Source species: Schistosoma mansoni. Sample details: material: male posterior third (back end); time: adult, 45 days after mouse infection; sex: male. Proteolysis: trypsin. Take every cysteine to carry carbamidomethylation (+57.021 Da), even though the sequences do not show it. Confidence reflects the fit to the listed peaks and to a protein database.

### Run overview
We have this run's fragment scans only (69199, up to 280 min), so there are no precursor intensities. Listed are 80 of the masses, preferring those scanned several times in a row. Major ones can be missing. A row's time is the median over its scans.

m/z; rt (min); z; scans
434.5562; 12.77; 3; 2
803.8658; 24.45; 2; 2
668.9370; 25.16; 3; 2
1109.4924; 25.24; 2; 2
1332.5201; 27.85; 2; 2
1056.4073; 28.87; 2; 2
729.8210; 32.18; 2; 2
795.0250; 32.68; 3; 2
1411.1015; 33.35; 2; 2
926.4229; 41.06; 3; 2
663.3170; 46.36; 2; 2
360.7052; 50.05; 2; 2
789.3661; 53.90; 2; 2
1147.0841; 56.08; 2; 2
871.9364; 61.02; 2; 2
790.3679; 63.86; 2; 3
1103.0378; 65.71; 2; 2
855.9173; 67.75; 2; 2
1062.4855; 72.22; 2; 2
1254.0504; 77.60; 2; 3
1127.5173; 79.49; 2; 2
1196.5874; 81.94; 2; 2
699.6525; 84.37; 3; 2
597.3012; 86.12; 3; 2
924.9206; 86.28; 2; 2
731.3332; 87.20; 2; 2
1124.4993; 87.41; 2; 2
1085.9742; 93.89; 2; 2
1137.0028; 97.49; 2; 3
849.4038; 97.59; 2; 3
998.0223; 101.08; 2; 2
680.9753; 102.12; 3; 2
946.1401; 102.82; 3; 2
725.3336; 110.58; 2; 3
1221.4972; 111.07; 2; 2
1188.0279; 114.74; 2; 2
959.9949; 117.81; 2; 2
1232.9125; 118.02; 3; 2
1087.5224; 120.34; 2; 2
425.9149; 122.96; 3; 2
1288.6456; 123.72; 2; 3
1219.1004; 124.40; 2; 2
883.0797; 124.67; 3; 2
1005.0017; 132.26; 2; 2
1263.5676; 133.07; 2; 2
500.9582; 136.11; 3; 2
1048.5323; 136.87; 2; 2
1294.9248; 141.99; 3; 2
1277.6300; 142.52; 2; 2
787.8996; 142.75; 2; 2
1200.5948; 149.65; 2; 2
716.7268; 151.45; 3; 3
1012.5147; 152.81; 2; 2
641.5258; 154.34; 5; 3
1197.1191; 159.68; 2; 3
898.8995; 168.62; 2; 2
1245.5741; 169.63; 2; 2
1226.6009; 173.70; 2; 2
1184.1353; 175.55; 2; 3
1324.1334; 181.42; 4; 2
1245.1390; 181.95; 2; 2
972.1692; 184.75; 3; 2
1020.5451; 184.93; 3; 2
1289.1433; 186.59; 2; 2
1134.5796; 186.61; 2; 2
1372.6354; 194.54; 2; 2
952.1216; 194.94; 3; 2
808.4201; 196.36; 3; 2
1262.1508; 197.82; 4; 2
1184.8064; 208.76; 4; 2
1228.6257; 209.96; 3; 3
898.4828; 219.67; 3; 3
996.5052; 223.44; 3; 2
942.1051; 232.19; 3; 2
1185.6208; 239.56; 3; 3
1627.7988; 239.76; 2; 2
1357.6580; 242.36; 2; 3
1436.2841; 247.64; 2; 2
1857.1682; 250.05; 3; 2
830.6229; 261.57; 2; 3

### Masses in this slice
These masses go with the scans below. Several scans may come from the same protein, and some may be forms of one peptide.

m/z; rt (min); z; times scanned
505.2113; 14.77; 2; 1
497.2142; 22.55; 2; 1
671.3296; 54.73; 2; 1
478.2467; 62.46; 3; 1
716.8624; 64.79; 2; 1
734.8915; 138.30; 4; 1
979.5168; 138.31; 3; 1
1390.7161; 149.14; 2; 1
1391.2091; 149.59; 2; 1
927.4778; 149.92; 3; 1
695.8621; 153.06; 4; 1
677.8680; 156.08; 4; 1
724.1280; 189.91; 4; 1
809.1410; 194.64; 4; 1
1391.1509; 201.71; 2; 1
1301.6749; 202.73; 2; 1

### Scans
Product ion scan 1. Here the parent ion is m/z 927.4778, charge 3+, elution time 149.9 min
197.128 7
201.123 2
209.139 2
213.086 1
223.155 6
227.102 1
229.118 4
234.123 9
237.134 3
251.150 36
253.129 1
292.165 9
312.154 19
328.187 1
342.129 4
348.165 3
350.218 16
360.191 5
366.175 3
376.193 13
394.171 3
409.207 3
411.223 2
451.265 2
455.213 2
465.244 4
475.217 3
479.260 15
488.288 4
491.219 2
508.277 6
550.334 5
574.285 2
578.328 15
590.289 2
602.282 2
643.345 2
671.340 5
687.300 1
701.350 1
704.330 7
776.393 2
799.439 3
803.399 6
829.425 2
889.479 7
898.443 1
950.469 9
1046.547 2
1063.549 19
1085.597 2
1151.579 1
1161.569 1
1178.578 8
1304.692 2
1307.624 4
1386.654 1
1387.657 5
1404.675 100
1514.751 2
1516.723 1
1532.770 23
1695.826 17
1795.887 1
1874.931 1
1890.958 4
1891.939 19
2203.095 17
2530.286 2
Peak assignments: 376.193 [y3]; 491.219 [y4]; 590.289 [y5]; 704.330 [y6]; 803.399 [y7]; 950.469 [y8]; 1063.549 [y9]; 1178.578 [y10]; 1307.624 [y11]; 1404.675 [y12]; 1532.770 [y13]; 1695.826 [y14]; 1891.939 [y16]; 2203.095 [y19]; 1151.579 [y20^2]; 2530.286 [y22]; 251.150 [b2]; 350.218 [b3]; 479.260 [b4]; 578.328 [b5]; 889.479 [b8]; 1085.597 [b10]; 687.300 [y6-17]; 1386.654 [y12-18]; 1387.657 [y12-17]; 1514.751 [y13-18]; 1874.931 [y16-17]; 223.155 [a2]; 451.265 [a4]; 550.334 [a5]; 197.128 [internal VP]; 201.123 [internal VE-28]; 209.139 [internal HV-28]; 213.086 [internal DP]; 227.102 [internal PE]; 229.118 [internal VE]; 237.134 [internal HV]; 292.165 [internal YK]; 312.154 [internal PVD]; 328.187 [internal VEV]; 342.129 [internal PED]; 348.165 [internal HVE-18]; 360.191 [internal PVY]; 366.175 [internal HVE]; 409.207 [internal PVDP]; 411.223 [internal VPVD]; 455.213 [internal PEDL]; 465.244 [internal HVEV]; 475.217 [internal DPVY]; 488.288 [internal PVYK]; 508.277 [internal PVDPV]; 602.282 [internal PEDLF]; 671.340 [internal PVDPVY]; 701.350 [internal PEDLFV]
ID: LHVEVPVDPVYKPEDLFVNVDSNR
How sure: high
Protein: a variant or close relative of Major egg antigen (P12812)

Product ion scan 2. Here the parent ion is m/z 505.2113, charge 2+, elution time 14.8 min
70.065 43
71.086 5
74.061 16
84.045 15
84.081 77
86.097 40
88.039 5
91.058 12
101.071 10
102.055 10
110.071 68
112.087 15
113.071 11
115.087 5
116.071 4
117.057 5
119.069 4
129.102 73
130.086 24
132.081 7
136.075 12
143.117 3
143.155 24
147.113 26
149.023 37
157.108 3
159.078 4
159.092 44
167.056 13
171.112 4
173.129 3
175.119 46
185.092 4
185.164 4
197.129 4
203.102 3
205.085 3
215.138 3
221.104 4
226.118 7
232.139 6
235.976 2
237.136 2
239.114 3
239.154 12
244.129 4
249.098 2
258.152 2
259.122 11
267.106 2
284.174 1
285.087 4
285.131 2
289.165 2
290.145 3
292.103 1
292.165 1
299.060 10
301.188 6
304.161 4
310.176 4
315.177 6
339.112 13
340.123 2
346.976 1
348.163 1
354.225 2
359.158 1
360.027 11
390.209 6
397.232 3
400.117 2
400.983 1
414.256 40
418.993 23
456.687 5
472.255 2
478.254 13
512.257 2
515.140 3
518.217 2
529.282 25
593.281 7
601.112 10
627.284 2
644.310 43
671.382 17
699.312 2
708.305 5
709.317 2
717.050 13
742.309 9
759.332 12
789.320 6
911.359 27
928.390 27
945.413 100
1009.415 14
Peak assignments: 175.119 [y1]; 478.254 [y3]; 593.281 [y4]; 708.305 [y5]; 157.108 [y1-18]; 414.256 [y3-64]; 529.282 [y4-64]; 644.310 [y5-64]; 1009.415 [parent]; 88.039 [Imm-D]; 112.087 [Imm-R-17]; 159.092 [Imm-W]
ID: WDDDM(ox)RR
How sure: very low
Protein: Major egg antigen (P12812), if the peptide is right

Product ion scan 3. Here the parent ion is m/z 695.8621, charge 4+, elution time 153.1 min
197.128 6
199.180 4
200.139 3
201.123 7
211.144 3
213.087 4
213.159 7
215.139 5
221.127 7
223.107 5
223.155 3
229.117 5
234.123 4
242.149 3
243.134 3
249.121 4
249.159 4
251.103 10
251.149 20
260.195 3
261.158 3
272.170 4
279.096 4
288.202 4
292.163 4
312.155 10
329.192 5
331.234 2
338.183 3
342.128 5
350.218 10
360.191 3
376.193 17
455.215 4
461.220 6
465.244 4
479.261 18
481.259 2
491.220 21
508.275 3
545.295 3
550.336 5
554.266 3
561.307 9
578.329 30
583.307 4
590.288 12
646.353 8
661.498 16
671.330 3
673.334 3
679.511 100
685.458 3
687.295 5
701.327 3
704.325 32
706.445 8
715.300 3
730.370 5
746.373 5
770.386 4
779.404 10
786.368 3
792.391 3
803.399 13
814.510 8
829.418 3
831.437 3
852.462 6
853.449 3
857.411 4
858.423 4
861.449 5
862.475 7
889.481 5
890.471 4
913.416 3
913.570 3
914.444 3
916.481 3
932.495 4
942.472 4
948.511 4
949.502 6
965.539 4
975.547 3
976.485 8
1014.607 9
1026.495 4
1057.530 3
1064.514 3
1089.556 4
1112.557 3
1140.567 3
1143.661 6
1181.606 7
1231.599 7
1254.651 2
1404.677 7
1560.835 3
The same neutral mass as scan 1, at another charge, but 3 min later. Recurring here: that scan's b5, b8, y3, y4, y5, y6, y7 and y12.
Peak assignments: 376.193 [y3]; 491.220 [y4]; 590.288 [y5]; 704.325 [y6]; 803.399 [y7]; 1404.677 [y12]; 251.149 [b2]; 350.218 [b3]; 479.261 [b4]; 578.329 [b5]; 889.481 [b8]; 786.368 [y7-17]; 329.192 [b6-18^2]; 223.155 [a2]; 550.336 [a5]; 312.155 [internal PVD]; 342.128 [internal PED]; 360.191 [internal PVY]; 455.215 [internal PEDL]; 465.244 [internal HVEV]; 508.275 [internal PVDPV]
ID: LHVEVPVDPVYKPEDLFVNVDSNR
How sure: high
Protein: a variant or close relative of Major egg antigen (P12812)

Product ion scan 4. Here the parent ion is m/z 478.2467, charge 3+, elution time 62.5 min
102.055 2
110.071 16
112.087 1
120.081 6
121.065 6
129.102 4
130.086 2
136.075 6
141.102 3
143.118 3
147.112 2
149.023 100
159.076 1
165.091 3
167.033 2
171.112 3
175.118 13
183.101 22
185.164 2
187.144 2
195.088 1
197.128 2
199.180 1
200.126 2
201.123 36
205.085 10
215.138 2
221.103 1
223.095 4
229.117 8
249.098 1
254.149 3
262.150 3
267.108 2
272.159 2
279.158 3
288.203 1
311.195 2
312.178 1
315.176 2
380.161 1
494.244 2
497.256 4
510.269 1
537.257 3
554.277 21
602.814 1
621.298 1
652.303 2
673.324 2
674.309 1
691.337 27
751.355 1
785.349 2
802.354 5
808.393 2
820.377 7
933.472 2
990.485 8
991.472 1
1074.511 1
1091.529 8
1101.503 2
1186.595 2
Peak assignments: 175.118 [y1]; 312.178 [y2]; 497.256 [y5]; 554.277 [y6]; 691.337 [y7]; 820.377 [y8]; 933.472 [y9]; 990.485 [y10]; 1091.529 [y11]; 602.814 [y12^2]; 229.117 [b2]; 537.257 [y6-17]; 674.309 [y7-17]; 1074.511 [y11-17]; 1186.595 [y12-18]; 201.123 [a2]; 143.118 [internal GL-28]; 159.076 [internal TG]; 171.112 [internal GL]; 187.144 [internal LT-28]; 195.088 [internal HG]; 197.128 [internal LT-18]; 215.138 [internal LT]; 249.098 [internal EH-18]; 254.149 [internal LTG-18]; 267.108 [internal EH]; 272.159 [internal LTG]; 102.055 [Imm-E]; 110.071 [Imm-H]; 112.087 [Imm-R-17]
ID: DLLTGLEHGGGAHR
How sure: high
Protein: Major egg antigen (P12812)

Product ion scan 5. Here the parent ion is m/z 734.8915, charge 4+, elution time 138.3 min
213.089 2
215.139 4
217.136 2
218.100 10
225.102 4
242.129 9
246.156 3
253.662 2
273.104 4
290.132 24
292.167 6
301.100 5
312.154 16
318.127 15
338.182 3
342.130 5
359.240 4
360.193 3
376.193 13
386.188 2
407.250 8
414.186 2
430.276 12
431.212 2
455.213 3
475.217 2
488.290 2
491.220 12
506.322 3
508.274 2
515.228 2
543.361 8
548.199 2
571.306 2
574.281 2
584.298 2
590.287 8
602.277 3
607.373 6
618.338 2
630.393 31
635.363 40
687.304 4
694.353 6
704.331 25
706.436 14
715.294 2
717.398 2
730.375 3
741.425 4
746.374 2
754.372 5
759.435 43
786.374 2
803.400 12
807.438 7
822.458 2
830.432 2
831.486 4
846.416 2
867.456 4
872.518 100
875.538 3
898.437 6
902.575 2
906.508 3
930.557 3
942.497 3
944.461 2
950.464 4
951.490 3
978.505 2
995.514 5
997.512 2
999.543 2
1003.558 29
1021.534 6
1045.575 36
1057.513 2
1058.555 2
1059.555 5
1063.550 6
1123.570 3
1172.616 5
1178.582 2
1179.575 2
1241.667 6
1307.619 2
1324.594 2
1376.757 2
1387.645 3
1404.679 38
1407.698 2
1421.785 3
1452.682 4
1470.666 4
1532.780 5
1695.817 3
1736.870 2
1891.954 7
Compared with scan 3, the neutral mass is about 156.12 Da heavier. The peaks in common include scan 3's y3, y4, y5, y6, y7 and y12.
Peak assignments: 376.193 [y3]; 491.220 [y4]; 590.287 [y5]; 704.331 [y6]; 803.400 [y7]; 950.464 [y8]; 1063.550 [y9]; 1178.582 [y10]; 1307.619 [y11]; 1404.679 [y12]; 1532.780 [y13]; 1695.817 [y14]; 1891.954 [y16]; 407.250 [b3]; 506.322 [b4]; 253.662 [b4^2]; 635.363 [b5]; 831.486 [b7]; 930.557 [b8]; 1045.575 [b9]; 687.304 [y6-17]; 786.374 [y7-17]; 1387.645 [y12-17]; 618.338 [b5-17]; 717.398 [b6-17]; 1058.555 [b18-18^2]; 730.375 [parent-18^4]; 312.154 [internal PVD]; 342.130 [internal PED]; 360.193 [internal PVY]; 455.213 [internal PEDL]; 475.217 [internal DPVY]; 488.290 [internal PVYK]; 508.274 [internal PVDPV]; 602.277 [internal PEDLF]
ID: RLHVEVPVDPVYKPEDLFVNVDSNR
How sure: fairly high
Protein: a variant or close relative of Major egg antigen (P12812)

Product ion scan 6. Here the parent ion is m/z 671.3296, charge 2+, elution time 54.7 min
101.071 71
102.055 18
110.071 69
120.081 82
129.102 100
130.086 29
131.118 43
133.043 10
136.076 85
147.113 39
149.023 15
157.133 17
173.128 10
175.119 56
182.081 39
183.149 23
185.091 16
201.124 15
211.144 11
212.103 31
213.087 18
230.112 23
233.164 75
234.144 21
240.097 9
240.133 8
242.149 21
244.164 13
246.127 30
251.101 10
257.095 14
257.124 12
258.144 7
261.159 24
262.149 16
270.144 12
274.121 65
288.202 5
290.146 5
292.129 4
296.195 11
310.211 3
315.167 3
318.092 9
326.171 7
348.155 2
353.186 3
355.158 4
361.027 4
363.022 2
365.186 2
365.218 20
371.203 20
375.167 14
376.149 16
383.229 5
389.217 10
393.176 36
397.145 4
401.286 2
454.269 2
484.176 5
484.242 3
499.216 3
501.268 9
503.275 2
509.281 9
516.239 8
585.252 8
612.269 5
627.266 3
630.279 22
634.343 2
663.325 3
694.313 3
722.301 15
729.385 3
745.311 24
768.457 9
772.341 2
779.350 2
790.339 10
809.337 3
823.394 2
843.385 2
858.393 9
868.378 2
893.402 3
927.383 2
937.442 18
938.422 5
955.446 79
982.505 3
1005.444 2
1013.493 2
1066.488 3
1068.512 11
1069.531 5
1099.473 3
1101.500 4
Peak assignments: 147.113 [y1]; 234.144 [y2]; 371.203 [y3]; 630.279 [y6]; 745.311 [y7]; 858.393 [y8]; 955.446 [y9]; 274.121 [b2]; 129.102 [y1-18]; 130.086 [y1-17]; 612.269 [y6-18]; 937.442 [y9-18]; 938.422 [y9-17]; 246.127 [a2]; 326.171 [internal PID]; 397.145 [internal GSDH]; 585.252 [internal PIDGSD]; 110.071 [Imm-H]; 133.043 [Imm-C(cam)]
ID: ICLPIDGSDHSK
How sure: high
Protein: Usp domain-containing protein (A0A5K4FGW4)

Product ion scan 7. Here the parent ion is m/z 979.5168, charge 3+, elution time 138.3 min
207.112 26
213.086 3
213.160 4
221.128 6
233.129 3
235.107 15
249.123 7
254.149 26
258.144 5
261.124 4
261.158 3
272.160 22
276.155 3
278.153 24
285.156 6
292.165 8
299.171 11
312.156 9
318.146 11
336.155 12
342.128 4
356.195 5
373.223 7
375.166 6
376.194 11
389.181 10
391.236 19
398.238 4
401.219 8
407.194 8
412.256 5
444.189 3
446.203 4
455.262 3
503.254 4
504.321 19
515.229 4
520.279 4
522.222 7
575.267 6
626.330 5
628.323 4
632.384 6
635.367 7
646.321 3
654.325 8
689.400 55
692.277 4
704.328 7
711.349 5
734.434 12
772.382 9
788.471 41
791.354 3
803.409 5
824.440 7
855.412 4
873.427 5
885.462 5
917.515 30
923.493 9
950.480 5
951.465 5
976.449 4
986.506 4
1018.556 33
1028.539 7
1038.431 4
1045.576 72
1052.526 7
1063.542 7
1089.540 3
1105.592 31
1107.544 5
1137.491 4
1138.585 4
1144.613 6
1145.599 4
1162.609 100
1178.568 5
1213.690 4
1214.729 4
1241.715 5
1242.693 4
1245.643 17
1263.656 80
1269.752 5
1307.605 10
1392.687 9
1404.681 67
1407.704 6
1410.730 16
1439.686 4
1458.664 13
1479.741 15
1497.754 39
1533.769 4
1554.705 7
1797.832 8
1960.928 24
Same neutral mass as scan 5, at another charge and at about the same time. The peaks in common include scan 5's y3, y6, y7, y8, y9, y10, y11 and y12.
Peak assignments: 376.194 [y3]; 704.328 [y6]; 803.409 [y7]; 950.480 [y8]; 1063.542 [y9]; 1178.568 [y10]; 1307.605 [y11]; 654.325 [y11^2]; 1404.681 [y12]; 635.367 [b5]; 734.434 [b6]; 1045.576 [b9]; 1241.715 [b11]; 1028.539 [b9-17]
ID: RLHVEVPVDPVYKPEDLFVNVDSNR
How sure: high
Protein: a variant or close relative of Major egg antigen (P12812)

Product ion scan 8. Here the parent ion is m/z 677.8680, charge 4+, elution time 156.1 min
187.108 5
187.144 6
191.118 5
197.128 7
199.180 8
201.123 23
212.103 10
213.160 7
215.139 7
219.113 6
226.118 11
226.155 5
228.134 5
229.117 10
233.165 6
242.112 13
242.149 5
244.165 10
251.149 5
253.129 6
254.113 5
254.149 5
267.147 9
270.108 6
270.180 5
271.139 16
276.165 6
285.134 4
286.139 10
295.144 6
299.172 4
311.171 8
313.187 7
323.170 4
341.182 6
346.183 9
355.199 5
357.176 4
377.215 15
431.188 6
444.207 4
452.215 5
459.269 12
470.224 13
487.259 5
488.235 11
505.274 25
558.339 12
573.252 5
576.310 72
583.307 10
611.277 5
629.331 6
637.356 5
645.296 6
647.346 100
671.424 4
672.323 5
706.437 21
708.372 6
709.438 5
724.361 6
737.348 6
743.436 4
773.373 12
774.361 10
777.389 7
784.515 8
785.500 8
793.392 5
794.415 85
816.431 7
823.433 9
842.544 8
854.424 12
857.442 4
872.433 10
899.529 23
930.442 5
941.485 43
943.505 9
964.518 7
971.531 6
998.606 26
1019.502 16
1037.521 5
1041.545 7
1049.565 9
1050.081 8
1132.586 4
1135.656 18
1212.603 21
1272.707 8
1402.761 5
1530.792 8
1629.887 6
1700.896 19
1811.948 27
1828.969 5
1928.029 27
Peak assignments: 346.183 [y3]; 459.269 [y4]; 558.339 [y5]; 671.424 [y6]; 784.515 [y7]; 899.529 [y8]; 998.606 [y9]; 1135.656 [y10]; 1272.707 [y11]; 1530.792 [y13]; 1629.887 [y14]; 1700.896 [y15]; 1828.969 [y16]; 1928.029 [y17]; 964.518 [y17^2]; 1049.565 [y19^2]; 271.139 [b3]; 1019.502 [b20^2]; 1811.948 [y16-17]; 253.129 [b3-18]; 254.113 [b3-17]; 242.112 [internal SPG]; 254.149 [internal PGV]; 270.180 [internal VGI]; 299.172 [internal VQA]; 311.171 [internal PGVG]; 341.182 [internal GVSP]
ID: NGVSPGVGIVQAVEEHHVDLIVIGNR
How sure: high
Protein: Usp domain-containing protein (A0A5K4FGW4)

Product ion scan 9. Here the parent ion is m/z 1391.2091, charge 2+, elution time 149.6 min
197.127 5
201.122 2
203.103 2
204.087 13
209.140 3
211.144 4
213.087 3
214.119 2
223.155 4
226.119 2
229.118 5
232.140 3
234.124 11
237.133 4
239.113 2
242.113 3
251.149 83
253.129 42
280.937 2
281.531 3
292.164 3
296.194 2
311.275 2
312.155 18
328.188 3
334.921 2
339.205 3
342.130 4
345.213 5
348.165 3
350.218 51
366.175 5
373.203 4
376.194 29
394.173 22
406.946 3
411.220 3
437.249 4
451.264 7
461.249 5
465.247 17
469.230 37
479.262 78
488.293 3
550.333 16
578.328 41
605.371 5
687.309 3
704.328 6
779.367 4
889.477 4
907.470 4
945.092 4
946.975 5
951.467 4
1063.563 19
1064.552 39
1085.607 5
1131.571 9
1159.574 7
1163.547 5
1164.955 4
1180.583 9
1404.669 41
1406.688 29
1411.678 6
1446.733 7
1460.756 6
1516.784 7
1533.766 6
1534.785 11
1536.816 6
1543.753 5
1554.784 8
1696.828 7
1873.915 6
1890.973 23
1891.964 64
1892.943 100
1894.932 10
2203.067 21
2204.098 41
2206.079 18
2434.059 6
Peak assignments: none made
ID: unidentified

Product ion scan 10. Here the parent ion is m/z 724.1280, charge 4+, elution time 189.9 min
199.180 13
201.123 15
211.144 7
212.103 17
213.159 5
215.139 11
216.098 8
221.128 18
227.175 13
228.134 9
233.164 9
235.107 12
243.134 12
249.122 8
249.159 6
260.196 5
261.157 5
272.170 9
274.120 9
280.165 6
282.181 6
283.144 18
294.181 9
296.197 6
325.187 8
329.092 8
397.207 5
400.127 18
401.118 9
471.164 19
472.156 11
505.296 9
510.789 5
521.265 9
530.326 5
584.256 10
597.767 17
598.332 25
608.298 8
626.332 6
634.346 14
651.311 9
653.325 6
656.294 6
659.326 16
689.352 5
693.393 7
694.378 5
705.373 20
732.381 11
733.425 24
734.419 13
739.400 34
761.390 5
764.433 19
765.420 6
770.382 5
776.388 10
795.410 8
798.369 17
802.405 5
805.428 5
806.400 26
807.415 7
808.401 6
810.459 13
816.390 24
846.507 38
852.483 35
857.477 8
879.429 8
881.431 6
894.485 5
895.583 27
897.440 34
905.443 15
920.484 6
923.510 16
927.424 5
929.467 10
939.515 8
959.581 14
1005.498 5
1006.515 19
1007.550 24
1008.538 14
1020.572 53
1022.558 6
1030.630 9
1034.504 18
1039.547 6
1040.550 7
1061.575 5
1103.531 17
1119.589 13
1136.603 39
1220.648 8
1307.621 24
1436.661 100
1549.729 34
Peak assignments: 260.196 [y2]; 505.296 [y5]; 739.400 [y7]; 852.483 [y8]; 923.510 [y9]; 1020.572 [y10]; 510.789 [y10^2]; 651.311 [b6]; 798.369 [b7]; 897.440 [b8]; 1034.504 [b9]; 597.767 [b10^2]; 1307.621 [b11]; 1436.661 [b12]; 1549.729 [b13]; 634.346 [y6-18]; 1039.547 [y19-18^2]; 879.429 [b8-18]; 770.382 [a7]; 1006.515 [a9]; 282.181 [internal LPA]; 325.187 [internal LPN]
ID: HGDEVLFVHCIELPNLPAISFTSGLK
How sure: high
Protein: Usp domain-containing protein (A0A5K4FGW4)

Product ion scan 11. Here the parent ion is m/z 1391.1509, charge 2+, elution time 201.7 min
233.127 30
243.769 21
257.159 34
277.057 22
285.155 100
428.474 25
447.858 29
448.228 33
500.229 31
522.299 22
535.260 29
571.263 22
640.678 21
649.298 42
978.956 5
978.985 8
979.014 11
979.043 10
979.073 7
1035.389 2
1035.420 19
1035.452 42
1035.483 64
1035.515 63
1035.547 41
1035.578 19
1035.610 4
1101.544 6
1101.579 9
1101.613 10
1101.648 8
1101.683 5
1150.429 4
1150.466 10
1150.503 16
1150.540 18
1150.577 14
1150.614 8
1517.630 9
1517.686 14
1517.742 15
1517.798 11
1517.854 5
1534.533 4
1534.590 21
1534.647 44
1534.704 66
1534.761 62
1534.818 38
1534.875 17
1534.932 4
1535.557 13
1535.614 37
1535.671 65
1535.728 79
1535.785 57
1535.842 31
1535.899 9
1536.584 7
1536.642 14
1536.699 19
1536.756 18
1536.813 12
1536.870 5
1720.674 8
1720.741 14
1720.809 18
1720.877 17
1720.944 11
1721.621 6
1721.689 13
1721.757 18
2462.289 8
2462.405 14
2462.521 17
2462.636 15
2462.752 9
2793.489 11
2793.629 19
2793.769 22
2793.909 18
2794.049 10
Peak assignments: 448.228 [y3]; 535.260 [y4]; 649.298 [y5]; 1035.515 [y8]; 1150.540 [y9]; 1534.704 [y13]; 1720.809 [y14]; 285.155 [b3]; 1517.686 [y13-17]; 257.159 [a3]
ID: GNLIGPYTEDWPSTVDSWINSSWR at M+1
How sure: fairly high
Protein: a variant or close relative of Major egg antigen (P12812)

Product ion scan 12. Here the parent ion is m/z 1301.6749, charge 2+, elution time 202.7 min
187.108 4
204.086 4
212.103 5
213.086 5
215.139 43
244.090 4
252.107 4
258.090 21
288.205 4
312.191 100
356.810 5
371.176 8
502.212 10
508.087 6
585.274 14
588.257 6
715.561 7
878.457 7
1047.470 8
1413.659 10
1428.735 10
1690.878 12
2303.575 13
Peak assignments: 312.191 [y3]; 215.139 [b2]; 1428.735 [b14]; 1690.878 [b16]; 187.108 [internal SV]; 252.107 [internal HN]; 258.090 [internal PC]; 371.176 [internal PCI]; 502.212 [internal PCIM]
ID: TLLGSVSSYVVHNAYVPCIMVPPV
How sure: low
Protein: Usp domain-containing protein (A0A5K4FGW4), if the peptide is right

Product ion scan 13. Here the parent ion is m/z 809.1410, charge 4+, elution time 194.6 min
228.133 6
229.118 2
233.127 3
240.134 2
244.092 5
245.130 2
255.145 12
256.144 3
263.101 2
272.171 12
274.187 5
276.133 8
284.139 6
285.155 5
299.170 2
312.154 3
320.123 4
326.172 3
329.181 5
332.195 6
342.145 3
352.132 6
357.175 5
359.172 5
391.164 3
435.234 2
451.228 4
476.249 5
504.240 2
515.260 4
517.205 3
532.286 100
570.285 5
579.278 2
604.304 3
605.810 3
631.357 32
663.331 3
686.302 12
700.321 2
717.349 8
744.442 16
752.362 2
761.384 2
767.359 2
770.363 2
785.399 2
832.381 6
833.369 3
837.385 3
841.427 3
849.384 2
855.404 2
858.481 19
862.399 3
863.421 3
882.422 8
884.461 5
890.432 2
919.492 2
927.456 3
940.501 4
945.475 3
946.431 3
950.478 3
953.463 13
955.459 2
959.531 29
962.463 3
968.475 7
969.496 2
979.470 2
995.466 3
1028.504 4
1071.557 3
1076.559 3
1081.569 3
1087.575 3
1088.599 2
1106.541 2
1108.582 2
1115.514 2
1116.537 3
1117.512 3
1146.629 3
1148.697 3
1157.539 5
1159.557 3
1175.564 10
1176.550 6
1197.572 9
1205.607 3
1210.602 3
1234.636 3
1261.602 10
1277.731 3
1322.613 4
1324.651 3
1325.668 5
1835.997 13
Peak assignments: 686.302 [y5]; 946.431 [y7]; 1261.602 [y10]; 862.399 [y22^3]; 352.132 [b3]; 752.362 [b14^2]; 882.422 [y7-64]; 953.463 [y8-64]; 359.172 [b4-64]
ID: GM(ox)FALLPLDTFSHGILENPFALM(ox)HQMDR
How sure: low
Protein: a variant or close relative of Major egg antigen (P12812), if the peptide is right

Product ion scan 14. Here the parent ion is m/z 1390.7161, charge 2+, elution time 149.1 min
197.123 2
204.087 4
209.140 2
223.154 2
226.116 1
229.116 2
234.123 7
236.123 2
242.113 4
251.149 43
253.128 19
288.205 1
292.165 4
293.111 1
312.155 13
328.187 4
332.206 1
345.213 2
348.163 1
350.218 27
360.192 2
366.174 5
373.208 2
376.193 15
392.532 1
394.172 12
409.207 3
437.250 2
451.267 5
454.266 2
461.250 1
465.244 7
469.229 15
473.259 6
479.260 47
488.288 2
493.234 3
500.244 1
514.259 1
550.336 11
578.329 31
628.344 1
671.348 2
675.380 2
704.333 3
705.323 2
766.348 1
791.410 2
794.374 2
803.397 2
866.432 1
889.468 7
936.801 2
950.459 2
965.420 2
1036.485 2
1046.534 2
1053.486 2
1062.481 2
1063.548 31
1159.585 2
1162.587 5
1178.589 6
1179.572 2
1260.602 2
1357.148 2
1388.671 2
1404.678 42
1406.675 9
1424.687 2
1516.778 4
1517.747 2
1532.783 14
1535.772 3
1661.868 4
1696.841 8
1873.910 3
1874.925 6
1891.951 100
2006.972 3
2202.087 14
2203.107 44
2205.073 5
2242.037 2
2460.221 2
Same neutral mass as scan 3, in a different charge state, but 4 min earlier. Recurring here: that scan's b3, b4, b5, b8, y3, y6, y7 and y12.
Peak assignments: 376.193 [y3]; 704.333 [y6]; 803.397 [y7]; 950.459 [y8]; 1063.548 [y9]; 1178.589 [y10]; 1404.678 [y12]; 1532.783 [y13]; 1891.951 [y16]; 2006.972 [y17]; 2203.107 [y19]; 251.149 [b2]; 350.218 [b3]; 479.260 [b4]; 578.329 [b5]; 675.380 [b6]; 889.468 [b8]; 1046.534 [y9-17]; 1874.925 [y16-17]; 332.206 [b3-18]; 461.250 [b4-18]; 223.154 [a2]; 451.267 [a4]; 550.336 [a5]; 229.116 [internal VE]; 292.165 [internal YK]; 312.155 [internal PVD]; 328.187 [internal VEV]; 348.163 [internal HVE-18]; 360.192 [internal PVY]; 366.174 [internal HVE]; 409.207 [internal PVDP]; 465.244 [internal HVEV]; 488.288 [internal PVYK]
ID: LHVEVPVDPVYKPEDLFVNVDSNR
How sure: high
Protein: a variant or close relative of Major egg antigen (P12812)

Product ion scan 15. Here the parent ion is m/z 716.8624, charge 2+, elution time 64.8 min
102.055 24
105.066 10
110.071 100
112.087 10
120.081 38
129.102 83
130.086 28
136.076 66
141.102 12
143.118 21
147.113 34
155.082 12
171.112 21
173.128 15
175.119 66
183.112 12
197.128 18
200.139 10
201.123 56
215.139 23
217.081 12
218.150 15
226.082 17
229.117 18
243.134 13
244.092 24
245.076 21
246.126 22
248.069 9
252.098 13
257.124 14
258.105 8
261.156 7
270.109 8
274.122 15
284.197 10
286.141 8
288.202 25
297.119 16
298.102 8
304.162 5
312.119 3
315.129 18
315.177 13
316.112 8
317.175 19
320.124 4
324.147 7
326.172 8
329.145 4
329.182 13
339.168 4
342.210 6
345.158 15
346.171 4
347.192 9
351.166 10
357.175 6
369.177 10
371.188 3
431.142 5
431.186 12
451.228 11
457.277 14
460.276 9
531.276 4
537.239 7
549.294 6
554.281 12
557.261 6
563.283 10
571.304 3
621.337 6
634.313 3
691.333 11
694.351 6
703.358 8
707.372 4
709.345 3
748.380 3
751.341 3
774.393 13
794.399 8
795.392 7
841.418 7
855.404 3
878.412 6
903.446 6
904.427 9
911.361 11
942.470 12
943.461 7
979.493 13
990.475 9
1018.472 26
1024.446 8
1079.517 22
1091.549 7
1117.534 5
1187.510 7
Same neutral mass as scan 4, in a different charge state, but 2 min later. The peaks in common include that scan's b2, y1, y6, y7, y10 and y11.
Peak assignments: 175.119 [y1]; 554.281 [y6]; 691.333 [y7]; 346.171 [y7^2]; 990.475 [y10]; 1091.549 [y11]; 229.117 [b2]; 201.123 [a2]; 102.055 [Imm-E]; 110.071 [Imm-H]; 112.087 [Imm-R-17]
ID: DLLTGLEHGGGAHR
How sure: fairly high
Protein: Major egg antigen (P12812)

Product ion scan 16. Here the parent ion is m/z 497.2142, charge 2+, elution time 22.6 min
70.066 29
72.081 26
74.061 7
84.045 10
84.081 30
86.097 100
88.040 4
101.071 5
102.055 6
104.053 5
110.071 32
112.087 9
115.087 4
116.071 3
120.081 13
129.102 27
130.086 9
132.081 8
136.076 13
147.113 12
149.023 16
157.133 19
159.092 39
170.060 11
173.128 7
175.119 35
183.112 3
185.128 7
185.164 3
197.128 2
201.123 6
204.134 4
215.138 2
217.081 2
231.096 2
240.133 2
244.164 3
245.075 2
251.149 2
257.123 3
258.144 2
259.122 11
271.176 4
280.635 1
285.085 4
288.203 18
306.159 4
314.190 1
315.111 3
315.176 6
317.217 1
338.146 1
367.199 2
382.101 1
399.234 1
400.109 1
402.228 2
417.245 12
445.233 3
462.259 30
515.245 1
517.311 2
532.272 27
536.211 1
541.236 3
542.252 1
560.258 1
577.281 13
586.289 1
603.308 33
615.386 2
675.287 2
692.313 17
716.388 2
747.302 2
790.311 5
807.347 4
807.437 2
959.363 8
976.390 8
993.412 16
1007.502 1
Peak assignments: none made
ID: no reliable match

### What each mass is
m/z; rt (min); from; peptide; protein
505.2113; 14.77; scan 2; WDDDM(ox)RR (only a guess); Major egg antigen (P12812), if the peptide is right
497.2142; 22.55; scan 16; unlabelled; -
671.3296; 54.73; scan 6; ICLPIDGSDHSK; Usp domain-containing protein (A0A5K4FGW4)
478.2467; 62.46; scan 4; DLLTGLEHGGGAHR; Major egg antigen (P12812)
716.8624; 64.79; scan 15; DLLTGLEHGGGAHR; Major egg antigen (P12812)
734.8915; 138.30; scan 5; RLHVEVPVDPVYKPEDLFVNVDSNR; a variant or close relative of Major egg antigen (P12812)
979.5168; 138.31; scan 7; RLHVEVPVDPVYKPEDLFVNVDSNR; a variant or close relative of Major egg antigen (P12812)
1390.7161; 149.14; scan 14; LHVEVPVDPVYKPEDLFVNVDSNR; a variant or close relative of Major egg antigen (P12812)
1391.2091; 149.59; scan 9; unlabelled; -
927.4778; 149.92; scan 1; LHVEVPVDPVYKPEDLFVNVDSNR; a variant or close relative of Major egg antigen (P12812)
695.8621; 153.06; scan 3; LHVEVPVDPVYKPEDLFVNVDSNR; a variant or close relative of Major egg antigen (P12812)
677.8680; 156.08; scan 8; NGVSPGVGIVQAVEEHHVDLIVIGNR; Usp domain-containing protein (A0A5K4FGW4)
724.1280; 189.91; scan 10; HGDEVLFVHCIELPNLPAISFTSGLK; Usp domain-containing protein (A0A5K4FGW4)
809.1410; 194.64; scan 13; GM(ox)FALLPLDTFSHGILENPFALM(ox)HQMDR (uncertain); a variant or close relative of Major egg antigen (P12812), if the peptide is right
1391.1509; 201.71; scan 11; GNLIGPYTEDWPSTVDSWINSSWR at M+1; a variant or close relative of Major egg antigen (P12812)
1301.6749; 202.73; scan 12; TLLGSVSSYVVHNAYVPCIMVPPV (uncertain); Usp domain-containing protein (A0A5K4FGW4), if the peptide is right

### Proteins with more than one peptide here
- Scans 1, 3, 4, 5, 7, 11, 14 and 15: 4 peptides of Major egg antigen (P12812) or of its close relatives. Scans 2 and 13 may belong here too.
- Scans 6, 8 and 10: 3 peptides of Usp domain-containing protein (A0A5K4FGW4). These scans cover residues 10-21, 34-59 and 100-125 of its 156 residues. Scan 12 may belong here too.